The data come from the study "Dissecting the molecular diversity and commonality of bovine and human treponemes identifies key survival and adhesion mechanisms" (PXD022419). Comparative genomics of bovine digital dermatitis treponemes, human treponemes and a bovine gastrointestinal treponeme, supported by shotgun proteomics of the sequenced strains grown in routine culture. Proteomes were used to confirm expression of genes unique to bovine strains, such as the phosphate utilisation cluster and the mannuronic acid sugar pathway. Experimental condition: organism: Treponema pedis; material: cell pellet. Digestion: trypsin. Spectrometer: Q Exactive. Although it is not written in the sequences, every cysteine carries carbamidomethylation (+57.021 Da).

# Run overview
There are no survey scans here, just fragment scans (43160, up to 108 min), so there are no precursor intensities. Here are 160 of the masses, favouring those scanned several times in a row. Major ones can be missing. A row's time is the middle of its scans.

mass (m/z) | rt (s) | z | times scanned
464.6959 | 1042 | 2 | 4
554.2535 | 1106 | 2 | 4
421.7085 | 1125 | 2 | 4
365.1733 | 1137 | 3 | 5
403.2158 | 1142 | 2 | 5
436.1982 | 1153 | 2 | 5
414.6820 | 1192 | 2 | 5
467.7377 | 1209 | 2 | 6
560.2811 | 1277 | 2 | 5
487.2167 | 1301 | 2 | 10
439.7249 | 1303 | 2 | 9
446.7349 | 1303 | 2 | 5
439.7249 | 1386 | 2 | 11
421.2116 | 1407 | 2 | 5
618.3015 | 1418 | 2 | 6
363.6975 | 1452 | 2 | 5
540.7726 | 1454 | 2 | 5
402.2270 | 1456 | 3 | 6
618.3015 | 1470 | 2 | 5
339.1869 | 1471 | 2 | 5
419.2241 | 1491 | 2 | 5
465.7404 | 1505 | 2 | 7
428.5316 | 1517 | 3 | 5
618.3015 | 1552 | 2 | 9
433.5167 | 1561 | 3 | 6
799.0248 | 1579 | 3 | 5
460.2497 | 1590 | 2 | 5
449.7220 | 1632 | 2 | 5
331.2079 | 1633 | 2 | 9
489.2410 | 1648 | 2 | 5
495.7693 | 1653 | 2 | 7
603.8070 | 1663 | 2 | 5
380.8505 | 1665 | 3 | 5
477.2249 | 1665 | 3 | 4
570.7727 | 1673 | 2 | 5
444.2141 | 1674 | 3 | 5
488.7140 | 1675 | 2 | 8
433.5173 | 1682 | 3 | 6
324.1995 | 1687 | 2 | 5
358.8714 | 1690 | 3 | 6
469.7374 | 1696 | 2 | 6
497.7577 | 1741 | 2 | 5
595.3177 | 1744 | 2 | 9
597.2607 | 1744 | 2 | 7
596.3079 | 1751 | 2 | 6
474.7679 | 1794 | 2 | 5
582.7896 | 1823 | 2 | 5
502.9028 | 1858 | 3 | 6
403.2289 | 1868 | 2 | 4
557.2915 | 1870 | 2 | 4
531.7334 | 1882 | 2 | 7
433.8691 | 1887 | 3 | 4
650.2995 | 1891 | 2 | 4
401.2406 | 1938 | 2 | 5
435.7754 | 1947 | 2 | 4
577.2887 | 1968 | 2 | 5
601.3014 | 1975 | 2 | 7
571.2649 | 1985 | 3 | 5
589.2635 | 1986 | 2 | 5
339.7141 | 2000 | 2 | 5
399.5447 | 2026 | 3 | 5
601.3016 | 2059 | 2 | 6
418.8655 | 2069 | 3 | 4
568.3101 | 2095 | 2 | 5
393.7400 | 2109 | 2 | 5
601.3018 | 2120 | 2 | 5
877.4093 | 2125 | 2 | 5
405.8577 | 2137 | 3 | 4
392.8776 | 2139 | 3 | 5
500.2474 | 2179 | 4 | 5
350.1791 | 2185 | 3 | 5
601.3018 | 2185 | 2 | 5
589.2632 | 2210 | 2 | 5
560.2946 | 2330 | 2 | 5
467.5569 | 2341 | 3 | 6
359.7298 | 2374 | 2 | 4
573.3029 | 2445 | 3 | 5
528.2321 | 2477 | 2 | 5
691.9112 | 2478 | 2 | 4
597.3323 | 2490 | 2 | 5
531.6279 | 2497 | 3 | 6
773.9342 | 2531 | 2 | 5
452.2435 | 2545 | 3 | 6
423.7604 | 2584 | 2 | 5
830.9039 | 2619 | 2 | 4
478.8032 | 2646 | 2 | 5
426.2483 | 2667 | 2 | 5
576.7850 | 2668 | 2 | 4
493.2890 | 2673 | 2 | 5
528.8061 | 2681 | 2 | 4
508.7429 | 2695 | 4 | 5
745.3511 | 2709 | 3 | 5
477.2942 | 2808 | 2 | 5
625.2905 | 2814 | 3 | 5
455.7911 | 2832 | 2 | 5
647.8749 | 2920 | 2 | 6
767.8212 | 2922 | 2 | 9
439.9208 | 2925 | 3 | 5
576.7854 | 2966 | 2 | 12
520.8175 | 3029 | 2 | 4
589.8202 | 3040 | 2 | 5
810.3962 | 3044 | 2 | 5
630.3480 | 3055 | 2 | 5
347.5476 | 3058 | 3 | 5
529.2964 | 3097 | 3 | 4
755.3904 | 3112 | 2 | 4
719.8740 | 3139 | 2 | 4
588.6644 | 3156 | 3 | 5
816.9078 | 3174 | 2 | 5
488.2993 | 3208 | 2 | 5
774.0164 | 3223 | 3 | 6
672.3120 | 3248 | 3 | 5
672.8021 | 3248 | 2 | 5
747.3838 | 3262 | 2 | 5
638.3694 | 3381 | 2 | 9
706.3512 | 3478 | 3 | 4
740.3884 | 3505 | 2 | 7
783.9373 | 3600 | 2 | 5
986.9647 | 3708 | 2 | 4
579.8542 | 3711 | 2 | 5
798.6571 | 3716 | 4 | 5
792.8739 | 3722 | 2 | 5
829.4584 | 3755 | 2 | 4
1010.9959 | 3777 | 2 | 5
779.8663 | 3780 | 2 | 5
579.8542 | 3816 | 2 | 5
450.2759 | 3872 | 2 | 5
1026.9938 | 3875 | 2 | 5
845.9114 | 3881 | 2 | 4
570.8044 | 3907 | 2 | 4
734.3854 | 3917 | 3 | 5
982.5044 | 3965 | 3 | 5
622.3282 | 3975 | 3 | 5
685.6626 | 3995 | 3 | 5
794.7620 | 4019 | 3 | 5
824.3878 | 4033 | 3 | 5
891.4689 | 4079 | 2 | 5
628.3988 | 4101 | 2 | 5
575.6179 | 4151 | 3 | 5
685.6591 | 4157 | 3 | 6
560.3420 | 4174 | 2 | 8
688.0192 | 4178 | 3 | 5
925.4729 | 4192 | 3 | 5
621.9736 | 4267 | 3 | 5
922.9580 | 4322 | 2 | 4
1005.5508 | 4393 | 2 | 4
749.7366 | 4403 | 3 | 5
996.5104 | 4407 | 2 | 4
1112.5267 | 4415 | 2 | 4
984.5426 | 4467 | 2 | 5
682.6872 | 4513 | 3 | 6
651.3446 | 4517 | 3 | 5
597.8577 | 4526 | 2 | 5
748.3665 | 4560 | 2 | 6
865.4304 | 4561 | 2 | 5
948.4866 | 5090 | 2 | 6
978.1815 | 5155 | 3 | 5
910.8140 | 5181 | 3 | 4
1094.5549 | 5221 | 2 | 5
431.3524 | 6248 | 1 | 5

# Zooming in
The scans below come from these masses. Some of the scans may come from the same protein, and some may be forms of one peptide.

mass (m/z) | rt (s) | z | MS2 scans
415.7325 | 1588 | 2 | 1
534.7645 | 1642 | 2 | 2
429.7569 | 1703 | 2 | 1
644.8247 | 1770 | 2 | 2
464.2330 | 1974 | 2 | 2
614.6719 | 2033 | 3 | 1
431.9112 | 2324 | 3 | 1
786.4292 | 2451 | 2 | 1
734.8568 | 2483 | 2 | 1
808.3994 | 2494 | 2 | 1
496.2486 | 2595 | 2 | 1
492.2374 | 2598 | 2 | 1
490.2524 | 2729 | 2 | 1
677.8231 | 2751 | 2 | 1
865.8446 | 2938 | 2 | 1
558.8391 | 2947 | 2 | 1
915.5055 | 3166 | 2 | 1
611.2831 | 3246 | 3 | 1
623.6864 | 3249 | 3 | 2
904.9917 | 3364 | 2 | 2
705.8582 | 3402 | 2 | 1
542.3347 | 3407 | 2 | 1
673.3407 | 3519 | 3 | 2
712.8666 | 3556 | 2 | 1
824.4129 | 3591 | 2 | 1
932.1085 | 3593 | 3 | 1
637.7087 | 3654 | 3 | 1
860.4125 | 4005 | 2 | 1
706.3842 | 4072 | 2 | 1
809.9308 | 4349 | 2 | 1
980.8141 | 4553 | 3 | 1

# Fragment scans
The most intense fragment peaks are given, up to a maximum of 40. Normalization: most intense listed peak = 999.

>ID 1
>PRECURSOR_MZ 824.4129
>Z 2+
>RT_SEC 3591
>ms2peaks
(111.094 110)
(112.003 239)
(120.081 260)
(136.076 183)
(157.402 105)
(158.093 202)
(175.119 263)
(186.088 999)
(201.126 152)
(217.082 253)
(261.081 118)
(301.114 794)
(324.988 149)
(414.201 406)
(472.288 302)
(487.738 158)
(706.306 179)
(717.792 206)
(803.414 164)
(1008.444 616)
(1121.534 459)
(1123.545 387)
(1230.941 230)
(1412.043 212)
Peptide: NADLIIFNCDLSPR
Confidence: 99%
Protein: GTPase HflX (hflX, S5ZT71, Treponema pedis)
Fragment ions: [(175.119, "y(1)"), (472.288, "y(4)"), (1121.534, "y(9)"), (186.088, "b(2)"), (301.114, "b(3)"), (414.201, "b(4)"), (158.093, "a(2)"), (120.081, "immonium F")]

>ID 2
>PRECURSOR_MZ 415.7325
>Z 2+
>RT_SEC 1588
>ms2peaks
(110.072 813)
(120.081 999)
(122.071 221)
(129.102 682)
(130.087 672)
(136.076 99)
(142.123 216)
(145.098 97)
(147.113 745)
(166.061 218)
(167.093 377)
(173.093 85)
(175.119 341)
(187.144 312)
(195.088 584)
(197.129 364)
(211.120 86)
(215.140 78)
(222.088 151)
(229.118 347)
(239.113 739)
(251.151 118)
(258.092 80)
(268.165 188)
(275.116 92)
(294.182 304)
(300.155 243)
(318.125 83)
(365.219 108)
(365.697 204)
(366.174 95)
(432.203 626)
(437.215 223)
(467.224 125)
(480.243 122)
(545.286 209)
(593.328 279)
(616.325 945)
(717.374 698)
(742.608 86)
Peptide: ITALPCR
Confidence: 99%
Protein: a variant or close relative of V-type ATP synthase alpha chain (atpA, A0A0B7GUZ0, Treponema phagedenis)
Fragment ions: [(175.119, "y(1)"), (432.203, "y(3)"), (545.286, "y(4)"), (616.325, "y(5)"), (717.374, "y(6)"), (215.140, "b(2)"), (318.125, "y(2)-NH3"), (300.155, "y(5)-NH3(2+)"), (197.129, "b(2)-H2O"), (268.165, "b(3)-H2O"), (187.144, "a(2)")]
Likely interfering peptide: THLDAFK/2 at m/z 416.22, with y(1) 147.113, b(2) 239.113, y(2) 294.182, y(3) 365.219, b(4) 467.224, y(4) 480.243, y(5) 593.328

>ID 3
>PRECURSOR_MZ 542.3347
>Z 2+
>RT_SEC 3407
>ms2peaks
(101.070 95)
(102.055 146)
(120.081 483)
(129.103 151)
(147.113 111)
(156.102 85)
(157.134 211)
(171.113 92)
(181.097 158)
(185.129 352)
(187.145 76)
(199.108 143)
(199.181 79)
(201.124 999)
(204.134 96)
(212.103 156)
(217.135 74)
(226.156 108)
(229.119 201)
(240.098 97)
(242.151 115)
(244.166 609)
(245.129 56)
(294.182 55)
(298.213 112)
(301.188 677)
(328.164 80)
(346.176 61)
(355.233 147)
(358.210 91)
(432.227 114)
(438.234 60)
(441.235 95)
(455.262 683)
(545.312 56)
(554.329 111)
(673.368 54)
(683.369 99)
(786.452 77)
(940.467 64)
Peptide: IALLQLMPGK
Confidence: 99%
Protein: Carbon-nitrogen family hydrolase (TPE_1807, S6A4A8, Treponema pedis)
Fragment ions: [(147.113, "y(1)"), (204.134, "y(2)"), (301.188, "y(3)"), (432.227, "y(4)"), (545.312, "y(5)"), (673.368, "y(6)"), (786.452, "y(7)"), (185.129, "b(2)"), (298.213, "b(3)"), (129.103, "y(1)-H2O"), (157.134, "a(2)"), (355.233, "int. LLQ"), (101.070, "immonium Q")]
Likely interfering peptide: DIFPTIEQEVPNPK/3 at m/z 542.95, with b(2) 229.119, y(2) 244.166, y(3) 358.210, y(4) 455.262, y(5) 554.329, y(6) 683.369

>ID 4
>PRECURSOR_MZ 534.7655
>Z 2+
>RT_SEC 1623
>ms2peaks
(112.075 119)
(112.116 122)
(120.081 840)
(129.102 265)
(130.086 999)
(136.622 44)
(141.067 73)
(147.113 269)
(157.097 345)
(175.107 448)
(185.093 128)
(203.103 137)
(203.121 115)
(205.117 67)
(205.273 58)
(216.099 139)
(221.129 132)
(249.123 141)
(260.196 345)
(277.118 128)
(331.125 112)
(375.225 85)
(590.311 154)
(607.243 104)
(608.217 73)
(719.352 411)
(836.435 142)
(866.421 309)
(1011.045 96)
Peptide: TTFENTDIK
Confidence: 99%
Protein: a variant or close relative of V-type ATP synthase alpha chain (atpA, A0A0B7GUZ0, Treponema phagedenis)
Fragment ions: [(147.113, "y(1)"), (260.196, "y(2)"), (375.225, "y(3)"), (590.311, "y(5)"), (719.352, "y(6)"), (866.421, "y(7)"), (203.103, "b(2)"), (129.102, "y(1)-H2O"), (130.086, "y(1)-NH3"), (185.093, "b(2)-H2O"), (175.107, "a(2)"), (216.099, "int. NT"), (221.129, "int. TF-CO"), (249.123, "int. TF"), (277.118, "int. FE"), (331.125, "int. NTD"), (120.081, "immonium F")]

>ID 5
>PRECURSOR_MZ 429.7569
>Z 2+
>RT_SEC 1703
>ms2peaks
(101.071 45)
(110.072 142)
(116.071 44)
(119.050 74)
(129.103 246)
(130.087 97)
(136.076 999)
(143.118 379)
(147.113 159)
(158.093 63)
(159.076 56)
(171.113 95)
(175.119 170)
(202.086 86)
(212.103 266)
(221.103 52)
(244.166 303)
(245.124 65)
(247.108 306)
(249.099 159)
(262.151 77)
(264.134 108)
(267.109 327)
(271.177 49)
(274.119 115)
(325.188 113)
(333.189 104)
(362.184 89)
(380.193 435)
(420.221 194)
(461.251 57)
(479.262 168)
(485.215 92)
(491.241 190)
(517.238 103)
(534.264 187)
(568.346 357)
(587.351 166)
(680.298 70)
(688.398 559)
Peptide: AVTGEIIR
Confidence: 90%
Protein: a variant or close relative of V-type ATP synthase alpha chain (atpA, A0A0B7GUZ0, Treponema phagedenis)
Fragment ions: [(175.119, "y(1)"), (587.351, "y(5)"), (688.398, "y(6)"), (171.113, "b(2)"), (158.093, "y(1)-NH3"), (271.177, "y(2)-NH3"), (143.118, "a(2)"), (244.166, "a(3)")]
Likely interfering peptide: EHIVIYNSASR/3 at m/z 430.23, with y(2) 262.151, b(2) 267.109, y(3) 333.189, b(3) 380.193, y(4) 420.221, b(4) 479.262, y(5) 534.264

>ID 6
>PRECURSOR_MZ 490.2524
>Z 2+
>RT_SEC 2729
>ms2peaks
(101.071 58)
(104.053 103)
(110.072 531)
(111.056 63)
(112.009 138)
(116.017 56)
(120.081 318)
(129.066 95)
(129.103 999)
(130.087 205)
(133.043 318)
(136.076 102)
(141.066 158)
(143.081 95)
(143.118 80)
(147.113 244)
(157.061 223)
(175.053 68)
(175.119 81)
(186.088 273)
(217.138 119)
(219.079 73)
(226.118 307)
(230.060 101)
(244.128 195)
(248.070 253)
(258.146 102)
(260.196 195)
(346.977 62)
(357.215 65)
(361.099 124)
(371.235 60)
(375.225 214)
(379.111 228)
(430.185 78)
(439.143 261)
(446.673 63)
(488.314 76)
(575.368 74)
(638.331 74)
Peptide: CSMLIDKL
Confidence: 98%
Protein: Mannosylglycerate hydrolase MGH1-like glycoside hydrolase domain-containing protein (FUT82_09345, A0A0B7GWX5, Treponema phagedenis)
Fragment ions: [(260.196, "y(2)"), (375.225, "y(3)"), (488.314, "y(4)"), (248.070, "b(2)"), (379.111, "b(3)"), (357.215, "y(3)-H2O"), (230.060, "b(2)-H2O"), (361.099, "b(3)-H2O"), (133.043, "a(1)"), (104.053, "immonium M")]

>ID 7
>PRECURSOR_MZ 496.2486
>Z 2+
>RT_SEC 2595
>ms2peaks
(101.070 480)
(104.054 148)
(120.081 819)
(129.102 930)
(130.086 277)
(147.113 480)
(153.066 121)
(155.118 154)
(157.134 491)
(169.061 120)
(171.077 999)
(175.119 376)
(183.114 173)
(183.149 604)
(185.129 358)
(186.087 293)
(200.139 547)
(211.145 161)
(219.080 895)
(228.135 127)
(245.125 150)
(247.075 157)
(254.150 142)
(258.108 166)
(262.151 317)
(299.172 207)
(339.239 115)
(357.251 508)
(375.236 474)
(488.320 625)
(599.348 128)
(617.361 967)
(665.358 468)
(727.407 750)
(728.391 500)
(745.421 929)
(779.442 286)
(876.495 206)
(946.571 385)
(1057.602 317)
Peptide: DMQELLSR
Confidence: 99%
Protein: Lipoprotein (TPE_0957, S5ZZ34, Treponema pedis)
Fragment ions: [(175.119, "y(1)"), (262.151, "y(2)"), (375.236, "y(3)"), (488.320, "y(4)"), (617.361, "y(5)"), (745.421, "y(6)"), (247.075, "b(2)"), (245.125, "y(2)-NH3"), (599.348, "y(5)-H2O"), (727.407, "y(6)-H2O"), (728.391, "y(6)-NH3"), (219.080, "a(2)"), (101.070, "immonium Q"), (104.054, "immonium M")]

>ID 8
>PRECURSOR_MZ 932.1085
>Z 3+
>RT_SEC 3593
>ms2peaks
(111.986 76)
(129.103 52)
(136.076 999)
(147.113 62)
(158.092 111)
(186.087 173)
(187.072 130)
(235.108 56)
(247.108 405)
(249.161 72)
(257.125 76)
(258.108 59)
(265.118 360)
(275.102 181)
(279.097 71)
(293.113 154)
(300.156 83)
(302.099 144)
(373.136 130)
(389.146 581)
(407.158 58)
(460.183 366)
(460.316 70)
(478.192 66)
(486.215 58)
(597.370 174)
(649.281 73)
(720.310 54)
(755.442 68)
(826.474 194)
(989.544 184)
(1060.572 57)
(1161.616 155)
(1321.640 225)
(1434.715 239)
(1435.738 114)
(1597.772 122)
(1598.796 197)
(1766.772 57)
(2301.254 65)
Peptide: EYNAAYDADALYLCTAYAGTHSLIK
Confidence: 99%
Protein: phosphoglycolate phosphatase (TPE_0984, S5ZTL3, Treponema pedis)
Fragment ions: [(147.113, "y(1)"), (460.316, "y(4)"), (597.370, "y(5)"), (755.442, "y(7)"), (826.474, "y(8)"), (989.544, "y(9)"), (1060.572, "y(10)"), (1161.616, "y(11)"), (1321.640, "y(12)"), (1434.715, "y(13)"), (293.113, "b(2)"), (407.158, "b(3)"), (478.192, "b(4)"), (129.103, "y(1)-H2O"), (275.102, "b(2)-H2O"), (389.146, "b(3)-H2O"), (460.183, "b(4)-H2O"), (265.118, "a(2)"), (158.092, "int. NA-CO"), (186.087, "int. NA"), (187.072, "int. DA"), (235.108, "int. AY"), (257.125, "int. NAA"), (258.108, "int. ADA"), (279.097, "int. YD"), (300.156, "int. DAL"), (302.099, "int. DAD"), (373.136, "int. DADA"), (136.076, "immonium Y")]

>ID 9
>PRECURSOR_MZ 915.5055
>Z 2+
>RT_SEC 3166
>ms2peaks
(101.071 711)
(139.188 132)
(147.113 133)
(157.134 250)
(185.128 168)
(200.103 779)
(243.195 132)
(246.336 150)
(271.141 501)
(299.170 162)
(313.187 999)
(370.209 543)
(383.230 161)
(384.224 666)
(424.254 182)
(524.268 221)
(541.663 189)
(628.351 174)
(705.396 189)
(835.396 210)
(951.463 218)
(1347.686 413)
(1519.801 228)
Peptide: IAQAVISPVVQAEFTEK
Confidence: 90%
Protein: Deoxyuridine 5'-triphosphate nucleotidohydrolase (dut, S6A8C7, Treponema pedis)
Fragment ions: [(147.113, "y(1)"), (524.268, "y(4)"), (185.128, "b(2)"), (313.187, "b(3)"), (384.224, "b(4)"), (157.134, "a(2)"), (271.141, "int. AQA"), (299.170, "int. QAV"), (370.209, "int. AQAV"), (383.230, "int. SPVV"), (424.254, "int. PVVQ"), (101.071, "immonium Q")]

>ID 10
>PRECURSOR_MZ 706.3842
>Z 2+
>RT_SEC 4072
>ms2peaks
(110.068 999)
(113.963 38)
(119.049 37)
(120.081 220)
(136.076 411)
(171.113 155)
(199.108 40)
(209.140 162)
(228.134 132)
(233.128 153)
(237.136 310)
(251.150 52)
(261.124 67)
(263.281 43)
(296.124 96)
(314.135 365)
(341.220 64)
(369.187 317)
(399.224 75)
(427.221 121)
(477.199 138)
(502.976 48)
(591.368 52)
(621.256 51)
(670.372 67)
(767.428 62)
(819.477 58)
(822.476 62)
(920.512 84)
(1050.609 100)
Peptide: YPTDILNLIHVN
Confidence: 90%
Protein: phosphoglycolate phosphatase (TPE_0984, S5ZTL3, Treponema pedis)
Fragment ions: [(369.187, "y(3)"), (822.476, "y(7)"), (1050.609, "y(9)"), (261.124, "b(2)"), (477.199, "b(4)"), (233.128, "a(2)"), (296.124, "int. PTD-H2O"), (314.135, "int. PTD"), (341.220, "int. ILN"), (427.221, "int. PTDI"), (136.076, "immonium Y")]

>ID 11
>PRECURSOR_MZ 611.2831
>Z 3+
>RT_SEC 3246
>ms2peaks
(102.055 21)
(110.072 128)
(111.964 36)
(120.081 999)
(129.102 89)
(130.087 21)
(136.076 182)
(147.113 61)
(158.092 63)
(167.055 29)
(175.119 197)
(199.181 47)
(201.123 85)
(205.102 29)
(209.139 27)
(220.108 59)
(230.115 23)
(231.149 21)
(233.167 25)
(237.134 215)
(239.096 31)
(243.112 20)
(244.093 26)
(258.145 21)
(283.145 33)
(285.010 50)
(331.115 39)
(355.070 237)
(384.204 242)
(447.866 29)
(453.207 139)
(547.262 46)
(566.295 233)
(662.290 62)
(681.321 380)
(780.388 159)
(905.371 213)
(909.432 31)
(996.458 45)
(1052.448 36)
Peptide: VHFYDQDFVDIYDR
Confidence: 99%
Protein: Mannosylglycerate hydrolase MGH1-like glycoside hydrolase domain-containing protein (FUT82_09345, A0A0B7GWX5, Treponema phagedenis)
Fragment ions: [(175.119, "y(1)"), (453.207, "y(3)"), (566.295, "y(4)"), (681.321, "y(5)"), (780.388, "y(6)"), (237.134, "b(2)"), (384.204, "b(3)"), (547.262, "b(4)"), (662.290, "b(5)"), (905.371, "b(7)"), (1052.448, "b(8)"), (158.092, "y(1)-NH3"), (909.432, "y(7)-H2O"), (209.139, "a(2)"), (244.093, "int. DQ"), (110.072, "immonium H"), (120.081, "immonium F"), (136.076, "immonium Y")]

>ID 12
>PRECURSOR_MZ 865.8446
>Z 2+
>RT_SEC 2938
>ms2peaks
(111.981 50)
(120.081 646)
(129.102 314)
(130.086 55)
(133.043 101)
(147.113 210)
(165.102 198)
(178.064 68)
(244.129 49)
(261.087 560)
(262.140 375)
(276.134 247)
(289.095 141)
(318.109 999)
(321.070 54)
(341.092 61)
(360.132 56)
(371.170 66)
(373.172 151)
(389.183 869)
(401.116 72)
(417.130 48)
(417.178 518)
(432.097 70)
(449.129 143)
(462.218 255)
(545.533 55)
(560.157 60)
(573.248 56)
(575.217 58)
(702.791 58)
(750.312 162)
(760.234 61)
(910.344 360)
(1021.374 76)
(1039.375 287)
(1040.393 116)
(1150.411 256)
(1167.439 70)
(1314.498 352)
Peptide: no reliable match

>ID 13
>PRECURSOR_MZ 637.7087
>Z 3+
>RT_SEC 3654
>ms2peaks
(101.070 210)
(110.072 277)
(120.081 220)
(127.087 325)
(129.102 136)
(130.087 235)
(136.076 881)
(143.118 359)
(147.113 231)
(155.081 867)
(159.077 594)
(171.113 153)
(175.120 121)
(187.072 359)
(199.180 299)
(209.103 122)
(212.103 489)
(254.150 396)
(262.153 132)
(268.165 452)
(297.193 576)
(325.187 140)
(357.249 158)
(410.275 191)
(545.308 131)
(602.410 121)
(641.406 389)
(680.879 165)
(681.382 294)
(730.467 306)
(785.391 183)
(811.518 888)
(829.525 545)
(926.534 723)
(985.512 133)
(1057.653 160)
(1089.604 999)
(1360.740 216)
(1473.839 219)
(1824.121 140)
Peptide: LGPGLIGTIYDGIQRPLK
Confidence: 99%
Protein: a variant or close relative of V-type ATP synthase alpha chain (atpA, A0A0B7GUZ0, Treponema phagedenis)
Fragment ions: [(147.113, "y(1)"), (357.249, "y(3)"), (641.406, "y(5)"), (811.518, "y(7)"), (926.534, "y(8)"), (1089.604, "y(9)"), (545.308, "y(9)(2+)"), (1360.740, "y(12)"), (680.879, "y(12)(2+)"), (1473.839, "y(13)"), (171.113, "b(2)"), (268.165, "b(3)"), (325.187, "b(4)"), (129.102, "y(1)-H2O"), (130.087, "y(1)-NH3"), (143.118, "a(2)"), (297.193, "a(4)"), (127.087, "int. GP-CO"), (155.081, "int. GP"), (159.077, "int. GT"), (212.103, "int. GPG"), (101.070, "immonium Q"), (136.076, "immonium Y")]

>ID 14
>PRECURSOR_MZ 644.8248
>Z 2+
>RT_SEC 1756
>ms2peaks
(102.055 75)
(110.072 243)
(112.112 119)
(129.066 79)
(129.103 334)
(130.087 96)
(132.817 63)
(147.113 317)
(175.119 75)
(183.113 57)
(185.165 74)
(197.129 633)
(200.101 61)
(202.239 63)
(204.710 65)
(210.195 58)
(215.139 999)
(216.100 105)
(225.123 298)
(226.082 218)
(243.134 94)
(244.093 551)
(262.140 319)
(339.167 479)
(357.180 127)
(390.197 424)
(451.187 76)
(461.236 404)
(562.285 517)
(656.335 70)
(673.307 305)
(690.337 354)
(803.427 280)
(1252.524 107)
Peptide: ELNELQTAGADK
Confidence: 99%
Protein: phosphoglycolate phosphatase (TPE_0984, S5ZTL3, Treponema pedis)
Fragment ions: [(147.113, "y(1)"), (262.140, "y(2)"), (390.197, "y(4)"), (461.236, "y(5)"), (562.285, "y(6)"), (690.337, "y(7)"), (803.427, "y(8)"), (243.134, "b(2)"), (357.180, "b(3)"), (129.103, "y(1)-H2O"), (130.087, "y(1)-NH3"), (673.307, "y(7)-NH3"), (225.123, "b(2)-H2O"), (339.167, "b(3)-H2O"), (102.055, "a(1)"), (215.139, "a(2)"), (129.066, "int. AG"), (200.101, "int. AGA"), (216.100, "int. NE-CO"), (226.082, "int. NE-H2O"), (244.093, "int. NE")]

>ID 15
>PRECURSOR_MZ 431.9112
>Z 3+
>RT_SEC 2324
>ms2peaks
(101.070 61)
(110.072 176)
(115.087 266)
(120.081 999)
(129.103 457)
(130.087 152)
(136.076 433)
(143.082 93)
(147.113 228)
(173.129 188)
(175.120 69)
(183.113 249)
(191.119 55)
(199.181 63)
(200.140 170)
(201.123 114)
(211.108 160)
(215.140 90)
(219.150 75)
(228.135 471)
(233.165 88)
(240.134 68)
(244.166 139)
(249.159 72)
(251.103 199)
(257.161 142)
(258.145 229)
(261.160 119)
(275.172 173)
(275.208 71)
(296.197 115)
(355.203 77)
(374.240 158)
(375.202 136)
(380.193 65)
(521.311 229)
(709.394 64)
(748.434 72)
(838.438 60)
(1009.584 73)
Peptide: AASLIEHLTNPK
Confidence: 90%
Protein: a variant or close relative of Mannosylglycerate hydrolase MGH1-like glycoside hydrolase domain-containing protein (FUT82_09345, A0A0B7GWX5, Treponema phagedenis)
Fragment ions: [(147.113, "y(1)"), (244.166, "y(2)"), (709.394, "y(6)"), (355.203, "y(6)(2+)"), (838.438, "y(7)"), (143.082, "b(2)"), (129.103, "y(1)-H2O"), (130.087, "y(1)-NH3"), (115.087, "a(2)"), (110.072, "immonium H")]

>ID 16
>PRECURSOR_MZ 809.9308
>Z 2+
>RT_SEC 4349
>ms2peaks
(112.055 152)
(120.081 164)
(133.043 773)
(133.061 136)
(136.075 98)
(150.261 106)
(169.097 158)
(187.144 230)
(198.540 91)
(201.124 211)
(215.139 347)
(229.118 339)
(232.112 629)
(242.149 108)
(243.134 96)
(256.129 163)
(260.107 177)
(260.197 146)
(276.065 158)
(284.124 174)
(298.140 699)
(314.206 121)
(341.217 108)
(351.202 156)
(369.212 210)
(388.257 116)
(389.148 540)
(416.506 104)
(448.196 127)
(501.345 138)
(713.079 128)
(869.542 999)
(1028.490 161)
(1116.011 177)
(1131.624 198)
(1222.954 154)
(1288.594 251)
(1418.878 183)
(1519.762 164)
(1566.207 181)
Peptide: IDCVFDPASILQLK
Confidence: 99%
Protein: GTPase HflX (hflX, S5ZT71, Treponema pedis)
Fragment ions: [(260.197, "y(2)"), (388.257, "y(3)"), (501.345, "y(4)"), (869.542, "y(8)"), (1131.624, "y(10)"), (229.118, "b(2)"), (389.148, "b(3)"), (201.124, "a(2)"), (256.129, "int. PAS"), (284.124, "int. DPA"), (314.206, "int. SIL"), (369.212, "int. PASI"), (120.081, "immonium F"), (133.043, "immonium C(cam)")]

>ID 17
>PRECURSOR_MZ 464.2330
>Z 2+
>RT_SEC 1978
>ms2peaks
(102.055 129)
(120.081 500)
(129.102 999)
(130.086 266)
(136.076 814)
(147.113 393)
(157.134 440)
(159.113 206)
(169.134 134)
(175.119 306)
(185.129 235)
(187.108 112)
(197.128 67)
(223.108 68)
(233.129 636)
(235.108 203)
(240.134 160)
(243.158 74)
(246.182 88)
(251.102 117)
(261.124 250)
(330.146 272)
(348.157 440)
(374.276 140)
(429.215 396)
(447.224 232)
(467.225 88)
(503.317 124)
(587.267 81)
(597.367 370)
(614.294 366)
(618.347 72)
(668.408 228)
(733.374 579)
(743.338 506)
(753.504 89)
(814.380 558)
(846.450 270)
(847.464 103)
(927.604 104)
Peptide: LAEFYER
Confidence: 99%
Protein: V-type ATP synthase alpha chain (atpA, A0A0B7GUZ0, Treponema phagedenis)
Fragment ions: [(175.119, "y(1)"), (467.225, "y(3)"), (614.294, "y(4)"), (743.338, "y(5)"), (814.380, "y(6)"), (185.129, "b(2)"), (157.134, "a(2)"), (330.146, "int. AEF-H2O"), (348.157, "int. AEF"), (102.055, "immonium E"), (120.081, "immonium F"), (136.076, "immonium Y")]

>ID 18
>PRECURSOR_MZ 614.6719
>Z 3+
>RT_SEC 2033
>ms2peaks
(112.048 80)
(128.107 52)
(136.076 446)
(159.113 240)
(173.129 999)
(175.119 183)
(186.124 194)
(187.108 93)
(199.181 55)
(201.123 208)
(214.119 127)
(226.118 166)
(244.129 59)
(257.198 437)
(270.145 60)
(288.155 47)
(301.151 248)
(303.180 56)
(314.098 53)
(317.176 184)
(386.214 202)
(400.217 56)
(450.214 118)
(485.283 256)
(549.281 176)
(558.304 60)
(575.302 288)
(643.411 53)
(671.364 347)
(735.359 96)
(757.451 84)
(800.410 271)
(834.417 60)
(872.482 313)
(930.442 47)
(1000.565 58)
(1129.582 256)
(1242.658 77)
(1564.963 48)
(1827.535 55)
Peptide: SISVNVLSNKPQPTTEK
Confidence: 90%
Protein: phosphoglycolate phosphatase (TPE_0984, S5ZTL3, Treponema pedis)
Fragment ions: [(575.302, "y(5)"), (800.410, "y(7)"), (1129.582, "y(10)"), (1242.658, "y(11)"), (671.364, "y(12)(2+)"), (201.123, "b(2)"), (288.155, "b(3)"), (270.145, "b(3)-H2O"), (173.129, "a(2)"), (301.151, "int. SVN"), (400.217, "int. SVNV")]

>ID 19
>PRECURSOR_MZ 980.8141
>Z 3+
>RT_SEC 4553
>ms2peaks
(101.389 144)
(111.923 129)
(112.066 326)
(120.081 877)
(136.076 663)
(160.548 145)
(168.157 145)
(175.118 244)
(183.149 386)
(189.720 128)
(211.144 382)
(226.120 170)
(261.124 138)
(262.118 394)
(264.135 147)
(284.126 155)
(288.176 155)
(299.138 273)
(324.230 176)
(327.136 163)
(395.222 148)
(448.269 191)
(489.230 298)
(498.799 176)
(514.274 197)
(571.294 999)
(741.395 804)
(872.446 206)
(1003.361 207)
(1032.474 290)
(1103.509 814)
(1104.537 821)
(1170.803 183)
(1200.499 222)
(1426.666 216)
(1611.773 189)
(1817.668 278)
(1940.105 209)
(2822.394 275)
Peptide: YYESPYLDVSIPSPLIACMGLGPQNR
Confidence: 90%
Protein: Lipoprotein (TPE_0957, S5ZZ34, Treponema pedis)
Fragment ions: [(175.118, "y(1)"), (514.274, "y(4)"), (571.294, "y(5)"), (741.395, "y(7)"), (872.446, "y(8)"), (1032.474, "y(9)"), (1103.509, "y(10)"), (327.136, "b(2)"), (1611.773, "b(14)"), (299.138, "a(2)"), (183.149, "int. IP-CO"), (211.144, "int. IP"), (226.120, "int. PQ"), (261.124, "int. PY"), (324.230, "int. PLI"), (136.076, "immonium Y")]

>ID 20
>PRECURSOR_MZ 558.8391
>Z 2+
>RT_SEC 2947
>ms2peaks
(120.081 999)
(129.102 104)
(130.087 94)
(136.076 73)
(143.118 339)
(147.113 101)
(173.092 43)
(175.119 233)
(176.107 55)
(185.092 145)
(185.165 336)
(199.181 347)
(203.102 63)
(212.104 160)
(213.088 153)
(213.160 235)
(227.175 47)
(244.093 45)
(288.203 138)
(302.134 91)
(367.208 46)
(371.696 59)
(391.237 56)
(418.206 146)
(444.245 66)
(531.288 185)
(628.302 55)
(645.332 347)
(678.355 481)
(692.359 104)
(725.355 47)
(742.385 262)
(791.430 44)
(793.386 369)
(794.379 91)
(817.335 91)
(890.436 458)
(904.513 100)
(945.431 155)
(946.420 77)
Peptide: IVLVTAEMIK
Confidence: 99%
Protein: a variant or close relative of V-type ATP synthase alpha chain (atpA, A0A0B7GUZ0, Treponema phagedenis)
Fragment ions: [(147.113, "y(1)"), (391.237, "y(3)"), (692.359, "y(6)"), (791.430, "y(7)"), (904.513, "y(8)"), (213.160, "b(2)"), (129.102, "y(1)-H2O"), (130.087, "y(1)-NH3"), (444.245, "y(8)-NH3(2+)"), (185.165, "a(2)")]
Likely interfering peptide: IIPDFNELR/2 at m/z 558.81, with y(1) 175.119, b(2) 227.175, y(2) 288.203, y(4) 531.288, y(5) 678.355, y(6) 793.386, y(7) 890.436

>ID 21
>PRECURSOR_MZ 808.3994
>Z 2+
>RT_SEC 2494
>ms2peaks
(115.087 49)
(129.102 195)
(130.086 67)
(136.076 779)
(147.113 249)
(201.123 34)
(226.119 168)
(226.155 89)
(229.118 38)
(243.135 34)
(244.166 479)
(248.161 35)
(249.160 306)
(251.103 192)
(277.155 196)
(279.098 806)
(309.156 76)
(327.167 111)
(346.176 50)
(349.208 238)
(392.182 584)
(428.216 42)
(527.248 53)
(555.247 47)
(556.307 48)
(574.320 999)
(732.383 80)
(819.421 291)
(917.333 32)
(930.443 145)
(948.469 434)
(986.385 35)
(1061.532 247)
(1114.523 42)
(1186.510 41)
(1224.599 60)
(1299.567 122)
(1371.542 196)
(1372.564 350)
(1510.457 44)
Peptide: YDLYIESGTPQTTK
Confidence: 99%
Protein: Lipoprotein (TPE_0957, S5ZZ34, Treponema pedis)
Fragment ions: [(147.113, "y(1)"), (248.161, "y(2)"), (349.208, "y(3)"), (574.320, "y(5)"), (732.383, "y(7)"), (819.421, "y(8)"), (948.469, "y(9)"), (279.098, "b(2)"), (392.182, "b(3)"), (555.247, "b(4)"), (129.102, "y(1)-H2O"), (130.086, "y(1)-NH3"), (556.307, "y(5)-H2O"), (251.103, "a(2)"), (527.248, "a(4)"), (201.123, "int. DL-CO"), (226.119, "int. PQ"), (229.118, "int. DL"), (243.135, "int. IE"), (249.160, "int. LY-CO"), (277.155, "int. LY"), (309.156, "int. TPQ-H2O"), (327.167, "int. TPQ"), (428.216, "int. TPQT"), (136.076, "immonium Y")]

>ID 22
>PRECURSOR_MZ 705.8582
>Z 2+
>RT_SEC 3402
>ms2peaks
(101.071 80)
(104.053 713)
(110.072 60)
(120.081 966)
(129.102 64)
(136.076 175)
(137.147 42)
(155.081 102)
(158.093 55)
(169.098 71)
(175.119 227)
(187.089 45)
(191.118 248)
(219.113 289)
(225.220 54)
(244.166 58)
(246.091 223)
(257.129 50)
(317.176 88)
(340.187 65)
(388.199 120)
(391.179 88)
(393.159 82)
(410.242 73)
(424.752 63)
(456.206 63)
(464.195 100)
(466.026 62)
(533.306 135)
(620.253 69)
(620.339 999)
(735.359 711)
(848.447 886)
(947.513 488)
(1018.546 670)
Peptide: GGMFAVLDSGTLSR
Confidence: 99%
Protein: NQR2/RnfD/RnfE (TPE_2445, S6A942, Treponema pedis)
Fragment ions: [(175.119, "y(1)"), (533.306, "y(5)"), (620.339, "y(6)"), (735.359, "y(7)"), (848.447, "y(8)"), (947.513, "y(9)"), (1018.546, "y(10)"), (246.091, "b(3)"), (393.159, "b(4)"), (464.195, "b(5)"), (158.093, "y(1)-NH3"), (191.118, "int. FA-CO"), (219.113, "int. FA"), (104.053, "immonium M"), (120.081, "immonium F")]

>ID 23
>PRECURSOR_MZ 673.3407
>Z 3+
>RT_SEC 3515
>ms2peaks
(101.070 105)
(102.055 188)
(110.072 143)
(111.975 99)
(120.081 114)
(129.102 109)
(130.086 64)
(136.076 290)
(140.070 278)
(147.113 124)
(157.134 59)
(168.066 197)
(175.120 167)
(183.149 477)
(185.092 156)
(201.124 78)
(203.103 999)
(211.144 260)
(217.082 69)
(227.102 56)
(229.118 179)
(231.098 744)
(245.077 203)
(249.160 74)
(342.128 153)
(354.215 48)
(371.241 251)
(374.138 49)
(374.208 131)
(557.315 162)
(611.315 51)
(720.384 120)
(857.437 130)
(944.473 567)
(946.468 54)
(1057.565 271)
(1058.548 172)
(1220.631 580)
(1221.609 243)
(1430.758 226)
Peptide: TELDEPIYLSHYWPVR
Confidence: 99%
Protein: a variant or close relative of V-type ATP synthase alpha chain (atpA, A0A0B7GUZ0, Treponema phagedenis)
Fragment ions: [(175.120, "y(1)"), (371.241, "y(3)"), (557.315, "y(4)"), (720.384, "y(5)"), (857.437, "y(6)"), (944.473, "y(7)"), (1057.565, "y(8)"), (1220.631, "y(9)"), (1430.758, "y(11)"), (231.098, "b(2)"), (354.215, "y(3)-NH3"), (203.103, "a(2)"), (183.149, "int. PI-CO"), (201.124, "int. LS"), (211.144, "int. PI"), (217.082, "int. DE-CO"), (227.102, "int. EP"), (229.118, "int. LD"), (245.077, "int. DE"), (342.128, "int. DEP"), (374.208, "int. PIY"), (102.055, "immonium E"), (110.072, "immonium H"), (136.076, "immonium Y")]

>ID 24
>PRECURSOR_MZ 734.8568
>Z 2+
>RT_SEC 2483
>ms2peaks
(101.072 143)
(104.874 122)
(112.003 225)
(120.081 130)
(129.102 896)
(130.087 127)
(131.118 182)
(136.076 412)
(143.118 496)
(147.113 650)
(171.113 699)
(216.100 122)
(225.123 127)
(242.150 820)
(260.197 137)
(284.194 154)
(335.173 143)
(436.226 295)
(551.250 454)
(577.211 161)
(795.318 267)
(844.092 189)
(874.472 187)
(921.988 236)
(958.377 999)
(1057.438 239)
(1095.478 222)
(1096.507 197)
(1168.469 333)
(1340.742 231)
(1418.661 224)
Peptide: AVIQVYEDDTGMK
Confidence: 99%
Protein: a variant or close relative of V-type ATP synthase alpha chain (atpA, A0A0B7GUZ0, Treponema phagedenis)
Fragment ions: [(147.113, "y(1)"), (335.173, "y(3)"), (436.226, "y(4)"), (551.250, "y(5)"), (795.318, "y(7)"), (958.377, "y(8)"), (1057.438, "y(9)"), (171.113, "b(2)"), (284.194, "b(3)"), (129.102, "y(1)-H2O"), (130.087, "y(1)-NH3"), (1168.469, "y(10)-NH3"), (143.118, "a(2)"), (242.150, "int. IQ"), (101.072, "immonium Q"), (136.076, "immonium Y")]

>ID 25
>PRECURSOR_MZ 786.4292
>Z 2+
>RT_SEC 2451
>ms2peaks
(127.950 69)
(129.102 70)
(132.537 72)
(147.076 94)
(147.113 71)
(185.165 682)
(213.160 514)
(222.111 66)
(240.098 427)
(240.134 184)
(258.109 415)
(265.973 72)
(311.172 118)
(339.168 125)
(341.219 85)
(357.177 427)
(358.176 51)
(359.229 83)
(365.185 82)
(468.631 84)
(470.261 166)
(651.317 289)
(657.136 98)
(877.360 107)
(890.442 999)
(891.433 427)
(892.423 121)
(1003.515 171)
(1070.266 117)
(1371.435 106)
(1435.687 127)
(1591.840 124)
Peptide: IVEQVLPAATGQSMK
Confidence: 98%
Protein: Lipoprotein (TPE_0957, S5ZZ34, Treponema pedis)
Fragment ions: [(147.113, "y(1)"), (365.185, "y(3)"), (651.317, "y(6)"), (890.442, "y(9)"), (1003.515, "y(10)"), (213.160, "b(2)"), (470.261, "b(4)"), (129.102, "y(1)-H2O"), (185.165, "a(2)"), (240.098, "int. EQ-H2O"), (240.134, "int. PAA"), (258.109, "int. EQ"), (339.168, "int. VEQ-H2O"), (341.219, "int. QVL"), (357.177, "int. VEQ")]

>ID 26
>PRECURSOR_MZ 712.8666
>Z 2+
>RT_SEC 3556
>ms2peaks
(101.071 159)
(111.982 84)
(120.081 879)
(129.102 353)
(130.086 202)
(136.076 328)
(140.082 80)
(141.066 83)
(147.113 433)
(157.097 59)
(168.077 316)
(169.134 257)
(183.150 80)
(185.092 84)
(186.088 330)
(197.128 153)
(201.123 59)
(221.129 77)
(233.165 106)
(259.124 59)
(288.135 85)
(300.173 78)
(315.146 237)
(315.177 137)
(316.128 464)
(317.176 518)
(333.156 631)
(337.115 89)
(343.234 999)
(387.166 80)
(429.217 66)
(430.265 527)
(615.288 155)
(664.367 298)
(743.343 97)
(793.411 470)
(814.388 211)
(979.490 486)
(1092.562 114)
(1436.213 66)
Peptide: QGFLWEAYSPVK
Confidence: 99%
Protein: a variant or close relative of Mannosylglycerate hydrolase MGH1-like glycoside hydrolase domain-containing protein (FUT82_09345, A0A0B7GWX5, Treponema phagedenis)
Fragment ions: [(147.113, "y(1)"), (343.234, "y(3)"), (430.265, "y(4)"), (664.367, "y(6)"), (793.411, "y(7)"), (979.490, "y(8)"), (186.088, "b(2)"), (333.156, "b(3)"), (129.102, "y(1)-H2O"), (130.086, "y(1)-NH3"), (168.077, "b(2)-H2O"), (315.146, "b(3)-H2O"), (316.128, "b(3)-NH3"), (429.217, "b(4)-NH3"), (615.288, "b(5)-NH3"), (814.388, "b(7)-H2O"), (101.071, "a(1)"), (157.097, "int. SP-CO"), (169.134, "int. PV-CO"), (185.092, "int. SP"), (197.128, "int. PV"), (300.173, "int. LW"), (387.166, "int. WEA"), (120.081, "immonium F"), (136.076, "immonium Y")]

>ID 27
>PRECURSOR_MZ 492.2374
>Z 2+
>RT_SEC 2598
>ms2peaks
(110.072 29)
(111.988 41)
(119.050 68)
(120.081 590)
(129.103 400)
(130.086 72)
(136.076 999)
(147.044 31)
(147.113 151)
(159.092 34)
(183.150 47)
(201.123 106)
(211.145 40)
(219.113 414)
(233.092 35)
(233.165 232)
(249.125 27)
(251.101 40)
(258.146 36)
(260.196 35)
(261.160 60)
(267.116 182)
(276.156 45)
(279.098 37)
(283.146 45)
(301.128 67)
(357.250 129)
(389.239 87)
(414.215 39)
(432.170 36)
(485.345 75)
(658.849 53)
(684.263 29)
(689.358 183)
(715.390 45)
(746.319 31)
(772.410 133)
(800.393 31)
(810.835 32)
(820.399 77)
Peptide: YMNWIEK
Confidence: 90%
Protein: a variant or close relative of Mannosylglycerate hydrolase MGH1-like glycoside hydrolase domain-containing protein (FUT82_09345, A0A0B7GWX5, Treponema phagedenis)
Fragment ions: [(147.113, "y(1)"), (276.156, "y(2)"), (389.239, "y(3)"), (689.358, "y(5)"), (820.399, "y(6)"), (129.103, "y(1)-H2O"), (130.086, "y(1)-NH3"), (258.146, "y(2)-H2O"), (267.116, "a(2)"), (414.215, "int. NWI"), (432.170, "int. MNW"), (136.076, "immonium Y"), (159.092, "immonium W")]

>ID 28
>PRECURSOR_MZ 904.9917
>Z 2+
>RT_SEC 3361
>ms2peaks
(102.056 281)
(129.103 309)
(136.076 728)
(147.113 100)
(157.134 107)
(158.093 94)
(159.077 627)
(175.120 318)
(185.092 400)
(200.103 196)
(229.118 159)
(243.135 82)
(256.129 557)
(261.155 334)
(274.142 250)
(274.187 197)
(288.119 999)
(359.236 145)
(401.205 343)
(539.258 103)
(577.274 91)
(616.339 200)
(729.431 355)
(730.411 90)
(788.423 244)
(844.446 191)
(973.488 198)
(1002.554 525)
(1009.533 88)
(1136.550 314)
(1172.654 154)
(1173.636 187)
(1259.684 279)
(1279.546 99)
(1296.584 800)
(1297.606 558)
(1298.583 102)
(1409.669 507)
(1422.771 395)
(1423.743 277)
Peptide: TTAIYSGITISAAGVEVR
Confidence: 90%
Protein: Lipoprotein (TPE_0957, S5ZZ34, Treponema pedis)
Fragment ions: [(175.120, "y(1)"), (274.187, "y(2)"), (788.423, "y(8)"), (1002.554, "y(10)"), (1172.654, "y(12)"), (1259.684, "y(13)"), (1422.771, "y(14)"), (274.142, "b(3)"), (158.093, "y(1)-NH3"), (185.092, "b(2)-H2O"), (256.129, "b(3)-H2O"), (200.103, "int. AAG"), (102.056, "immonium E"), (136.076, "immonium Y")]
Likely interfering peptide: SAELICYEDLGAEAIR/2 at m/z 905.44, with b(2) 159.077, b(3) 288.119, b(4) 401.205, y(6) 616.339, y(8) 844.446, y(9) 973.488, y(10) 1136.550, y(11) 1296.584, y(12) 1409.669

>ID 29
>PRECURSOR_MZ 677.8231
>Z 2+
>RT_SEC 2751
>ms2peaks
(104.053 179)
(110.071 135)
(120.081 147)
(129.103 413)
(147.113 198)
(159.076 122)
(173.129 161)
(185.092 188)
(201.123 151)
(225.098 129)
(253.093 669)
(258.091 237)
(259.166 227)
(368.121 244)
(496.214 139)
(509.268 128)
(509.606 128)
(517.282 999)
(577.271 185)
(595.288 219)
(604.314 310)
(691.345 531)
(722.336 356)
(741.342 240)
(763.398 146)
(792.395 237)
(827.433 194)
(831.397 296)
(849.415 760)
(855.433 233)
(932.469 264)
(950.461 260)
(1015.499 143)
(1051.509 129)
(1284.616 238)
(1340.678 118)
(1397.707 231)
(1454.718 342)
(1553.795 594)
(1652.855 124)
Peptide: YGMAPIPSEDFK
Confidence: 90%
Protein: phosphoglycolate phosphatase (TPE_0984, S5ZTL3, Treponema pedis)
Fragment ions: [(147.113, "y(1)"), (722.336, "y(6)"), (932.469, "y(8)"), (129.103, "y(1)-H2O"), (104.053, "immonium M"), (120.081, "immonium F")]
Likely interfering peptide: DHDKVFLGDKEIGVVTTGTSSPCLK/4 at m/z 676.60, with b(2) 253.093, b(3) 368.121, b(4) 496.214, y(4) 517.282, b(5) 595.288, y(5) 604.314, y(6) 691.345, y(7) 792.395, y(8) 849.415, b(7) 855.433, y(9) 950.461, y(10) 1051.509, b(11) 1284.616, b(12) 1397.707, b(13) 1454.718, b(14) 1553.795, b(15) 1652.855

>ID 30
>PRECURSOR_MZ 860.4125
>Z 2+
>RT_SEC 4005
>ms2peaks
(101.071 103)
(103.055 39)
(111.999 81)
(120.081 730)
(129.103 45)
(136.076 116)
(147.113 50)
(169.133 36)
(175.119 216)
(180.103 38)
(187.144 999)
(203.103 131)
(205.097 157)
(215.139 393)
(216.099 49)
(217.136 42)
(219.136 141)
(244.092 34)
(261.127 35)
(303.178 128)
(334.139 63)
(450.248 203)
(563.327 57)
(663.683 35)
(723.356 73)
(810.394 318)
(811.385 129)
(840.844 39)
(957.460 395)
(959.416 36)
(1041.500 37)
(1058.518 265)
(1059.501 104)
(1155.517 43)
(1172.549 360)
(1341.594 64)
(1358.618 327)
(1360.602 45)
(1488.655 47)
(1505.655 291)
Peptide: TLFGENTFSCIFGAR
Confidence: 99%
Protein: phosphoglycolate phosphatase (TPE_0984, S5ZTL3, Treponema pedis)
Fragment ions: [(175.119, "y(1)"), (303.178, "y(3)"), (450.248, "y(4)"), (563.327, "y(5)"), (723.356, "y(6)"), (810.394, "y(7)"), (957.460, "y(8)"), (1058.518, "y(9)"), (1172.549, "y(10)"), (1358.618, "y(12)"), (215.139, "b(2)"), (1155.517, "y(10)-NH3"), (1341.594, "y(12)-NH3"), (1488.655, "y(13)-NH3"), (187.144, "a(2)"), (205.097, "int. FG"), (216.099, "int. NT"), (244.092, "int. EN"), (334.139, "int. FGE"), (120.081, "immonium F")]

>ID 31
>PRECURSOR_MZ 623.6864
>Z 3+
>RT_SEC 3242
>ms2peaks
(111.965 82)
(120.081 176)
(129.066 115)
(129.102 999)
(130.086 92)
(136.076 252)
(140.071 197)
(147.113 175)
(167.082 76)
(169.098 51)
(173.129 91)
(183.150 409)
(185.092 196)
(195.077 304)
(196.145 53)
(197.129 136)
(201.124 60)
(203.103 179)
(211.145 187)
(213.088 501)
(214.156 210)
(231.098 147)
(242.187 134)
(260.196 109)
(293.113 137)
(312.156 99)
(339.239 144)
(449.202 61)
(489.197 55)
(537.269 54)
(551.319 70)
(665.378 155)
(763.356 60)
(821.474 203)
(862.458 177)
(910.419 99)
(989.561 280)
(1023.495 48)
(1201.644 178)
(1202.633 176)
Peptide: ETVPLKPDPAGVYEILK
Confidence: 90%
Protein: phosphoglycolate phosphatase (TPE_0984, S5ZTL3, Treponema pedis)
Fragment ions: [(147.113, "y(1)"), (260.196, "y(2)"), (665.378, "y(5)"), (821.474, "y(7)"), (989.561, "y(9)"), (1201.644, "y(11)"), (231.098, "b(2)"), (129.102, "y(1)-H2O"), (130.086, "y(1)-NH3"), (242.187, "y(2)-H2O"), (213.088, "b(2)-H2O"), (312.156, "b(3)-H2O"), (862.458, "b(8)-H2O"), (203.103, "a(2)"), (339.239, "int. PLK"), (449.202, "int. GVYE"), (537.269, "int. PDPAGV"), (551.319, "int. PLKPD"), (136.076, "immonium Y")]

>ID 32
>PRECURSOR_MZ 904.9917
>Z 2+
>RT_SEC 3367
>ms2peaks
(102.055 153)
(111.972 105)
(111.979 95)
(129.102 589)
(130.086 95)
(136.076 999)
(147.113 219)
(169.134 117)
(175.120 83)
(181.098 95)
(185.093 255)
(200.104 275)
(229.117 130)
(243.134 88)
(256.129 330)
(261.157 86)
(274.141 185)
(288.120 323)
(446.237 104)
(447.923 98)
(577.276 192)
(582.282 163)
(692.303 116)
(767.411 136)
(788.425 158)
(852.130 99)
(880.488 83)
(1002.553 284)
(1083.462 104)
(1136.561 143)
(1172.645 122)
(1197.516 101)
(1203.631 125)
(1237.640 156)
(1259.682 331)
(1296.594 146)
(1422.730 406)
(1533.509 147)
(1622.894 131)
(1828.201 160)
Same precursor as scan 28 and at about the same time. Shared peaks include scan 28's b(3), y(1), y(8), y(10), y(12) and y(13).
Peptide: TTAIYSGITISAAGVEVR
Confidence: 90%
Protein: Lipoprotein (TPE_0957, S5ZZ34, Treponema pedis)
Fragment ions: [(175.120, "y(1)"), (788.425, "y(8)"), (1002.553, "y(10)"), (1172.645, "y(12)"), (1259.682, "y(13)"), (274.141, "b(3)"), (185.093, "b(2)-H2O"), (256.129, "b(3)-H2O"), (200.104, "int. AAG"), (102.055, "immonium E"), (136.076, "immonium Y")]
Likely interfering peptide: GKPVANAEIEVEYLNYDIDMNANK/3 at m/z 904.11, with y(1) 147.113, y(2) 261.157, y(4) 446.237, y(5) 577.276, y(6) 692.303, b(9) 880.488, y(10) 1197.516, b(12) 1237.640

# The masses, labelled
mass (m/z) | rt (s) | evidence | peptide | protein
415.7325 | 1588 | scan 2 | ITALPCR | a variant or close relative of atpA
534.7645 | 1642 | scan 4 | TTFENTDIK | a variant or close relative of atpA
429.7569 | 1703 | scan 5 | AVTGEIIR | a variant or close relative of atpA
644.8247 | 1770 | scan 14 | ELNELQTAGADK | phosphoglycolate phosphatase (S5ZTL3)
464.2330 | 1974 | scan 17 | LAEFYER | atpA
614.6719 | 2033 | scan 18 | SISVNVLSNKPQPTTEK | phosphoglycolate phosphatase (S5ZTL3)
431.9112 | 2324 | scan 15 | AASLIEHLTNPK | a variant or close relative of Mannosylglycerate hydrolase MGH1-like glycoside hydrolase domain-containing protein (A0A0B7GWX5)
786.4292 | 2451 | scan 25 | IVEQVLPAATGQSMK | Lipoprotein (S5ZZ34)
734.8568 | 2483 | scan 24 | AVIQVYEDDTGMK | a variant or close relative of atpA
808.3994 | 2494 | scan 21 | YDLYIESGTPQTTK | Lipoprotein (S5ZZ34)
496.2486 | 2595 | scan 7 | DMQELLSR | Lipoprotein (S5ZZ34)
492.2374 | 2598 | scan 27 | YMNWIEK | a variant or close relative of Mannosylglycerate hydrolase MGH1-like glycoside hydrolase domain-containing protein (A0A0B7GWX5)
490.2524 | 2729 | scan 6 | CSMLIDKL | Mannosylglycerate hydrolase MGH1-like glycoside hydrolase domain-containing protein (A0A0B7GWX5)
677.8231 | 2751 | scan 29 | YGMAPIPSEDFK | phosphoglycolate phosphatase (S5ZTL3)
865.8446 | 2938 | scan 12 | unknown | -
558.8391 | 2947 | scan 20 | IVLVTAEMIK | a variant or close relative of atpA
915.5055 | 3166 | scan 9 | IAQAVISPVVQAEFTEK | dut
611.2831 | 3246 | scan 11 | VHFYDQDFVDIYDR | Mannosylglycerate hydrolase MGH1-like glycoside hydrolase domain-containing protein (A0A0B7GWX5)
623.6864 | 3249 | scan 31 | ETVPLKPDPAGVYEILK | phosphoglycolate phosphatase (S5ZTL3)
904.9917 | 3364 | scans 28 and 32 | TTAIYSGITISAAGVEVR | Lipoprotein (S5ZZ34)
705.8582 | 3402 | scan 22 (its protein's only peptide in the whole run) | GGMFAVLDSGTLSR | NQR2/RnfD/RnfE (S6A942) (rests on one peptide)
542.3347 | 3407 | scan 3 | IALLQLMPGK | Carbon-nitrogen family hydrolase (S6A4A8)
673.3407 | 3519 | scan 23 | TELDEPIYLSHYWPVR | a variant or close relative of atpA
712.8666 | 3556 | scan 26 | QGFLWEAYSPVK | a variant or close relative of Mannosylglycerate hydrolase MGH1-like glycoside hydrolase domain-containing protein (A0A0B7GWX5)
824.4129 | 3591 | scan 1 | NADLIIFNCDLSPR | hflX
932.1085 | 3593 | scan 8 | EYNAAYDADALYLCTAYAGTHSLIK | phosphoglycolate phosphatase (S5ZTL3)
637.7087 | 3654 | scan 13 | LGPGLIGTIYDGIQRPLK | a variant or close relative of atpA
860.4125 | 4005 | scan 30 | TLFGENTFSCIFGAR | phosphoglycolate phosphatase (S5ZTL3)
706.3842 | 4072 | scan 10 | YPTDILNLIHVN | phosphoglycolate phosphatase (S5ZTL3)
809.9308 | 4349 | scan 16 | IDCVFDPASILQLK | hflX
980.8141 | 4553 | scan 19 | YYESPYLDVSIPSPLIACMGLGPQNR | Lipoprotein (S5ZZ34)

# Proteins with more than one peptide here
- Scans 1 and 16: 2 peptides of GTPase HflX (hflX, S5ZT71, Treponema pedis). These scans cover residues 91-104 and 340-353 of its 385 residues.
- Scans 2, 4, 5, 13, 17, 20, 23 and 24: 8 peptides of V-type ATP synthase alpha chain (atpA, A0A0B7GUZ0, Treponema phagedenis) or of its close relatives.
- Scans 6, 11, 15, 26 and 27: 5 peptides of Mannosylglycerate hydrolase MGH1-like glycoside hydrolase domain-containing protein (FUT82_09345, A0A0B7GWX5, Treponema phagedenis) or of its close relatives.
- Scans 7, 19, 21, 25, 28 and 32: 5 peptides of Lipoprotein (TPE_0957, S5ZZ34, Treponema pedis). These scans cover residues 56-70, 76-93, 126-151, 153-160 and 228-241 of its 284 residues.
- Scans 8, 10, 14, 18, 29, 30 and 31: 7 peptides of phosphoglycolate phosphatase (TPE_0984, S5ZTL3, Treponema pedis). These scans cover residues 44-55, 87-111, 117-133, 137-168, 206-217 and 221-232 of its 232 residues.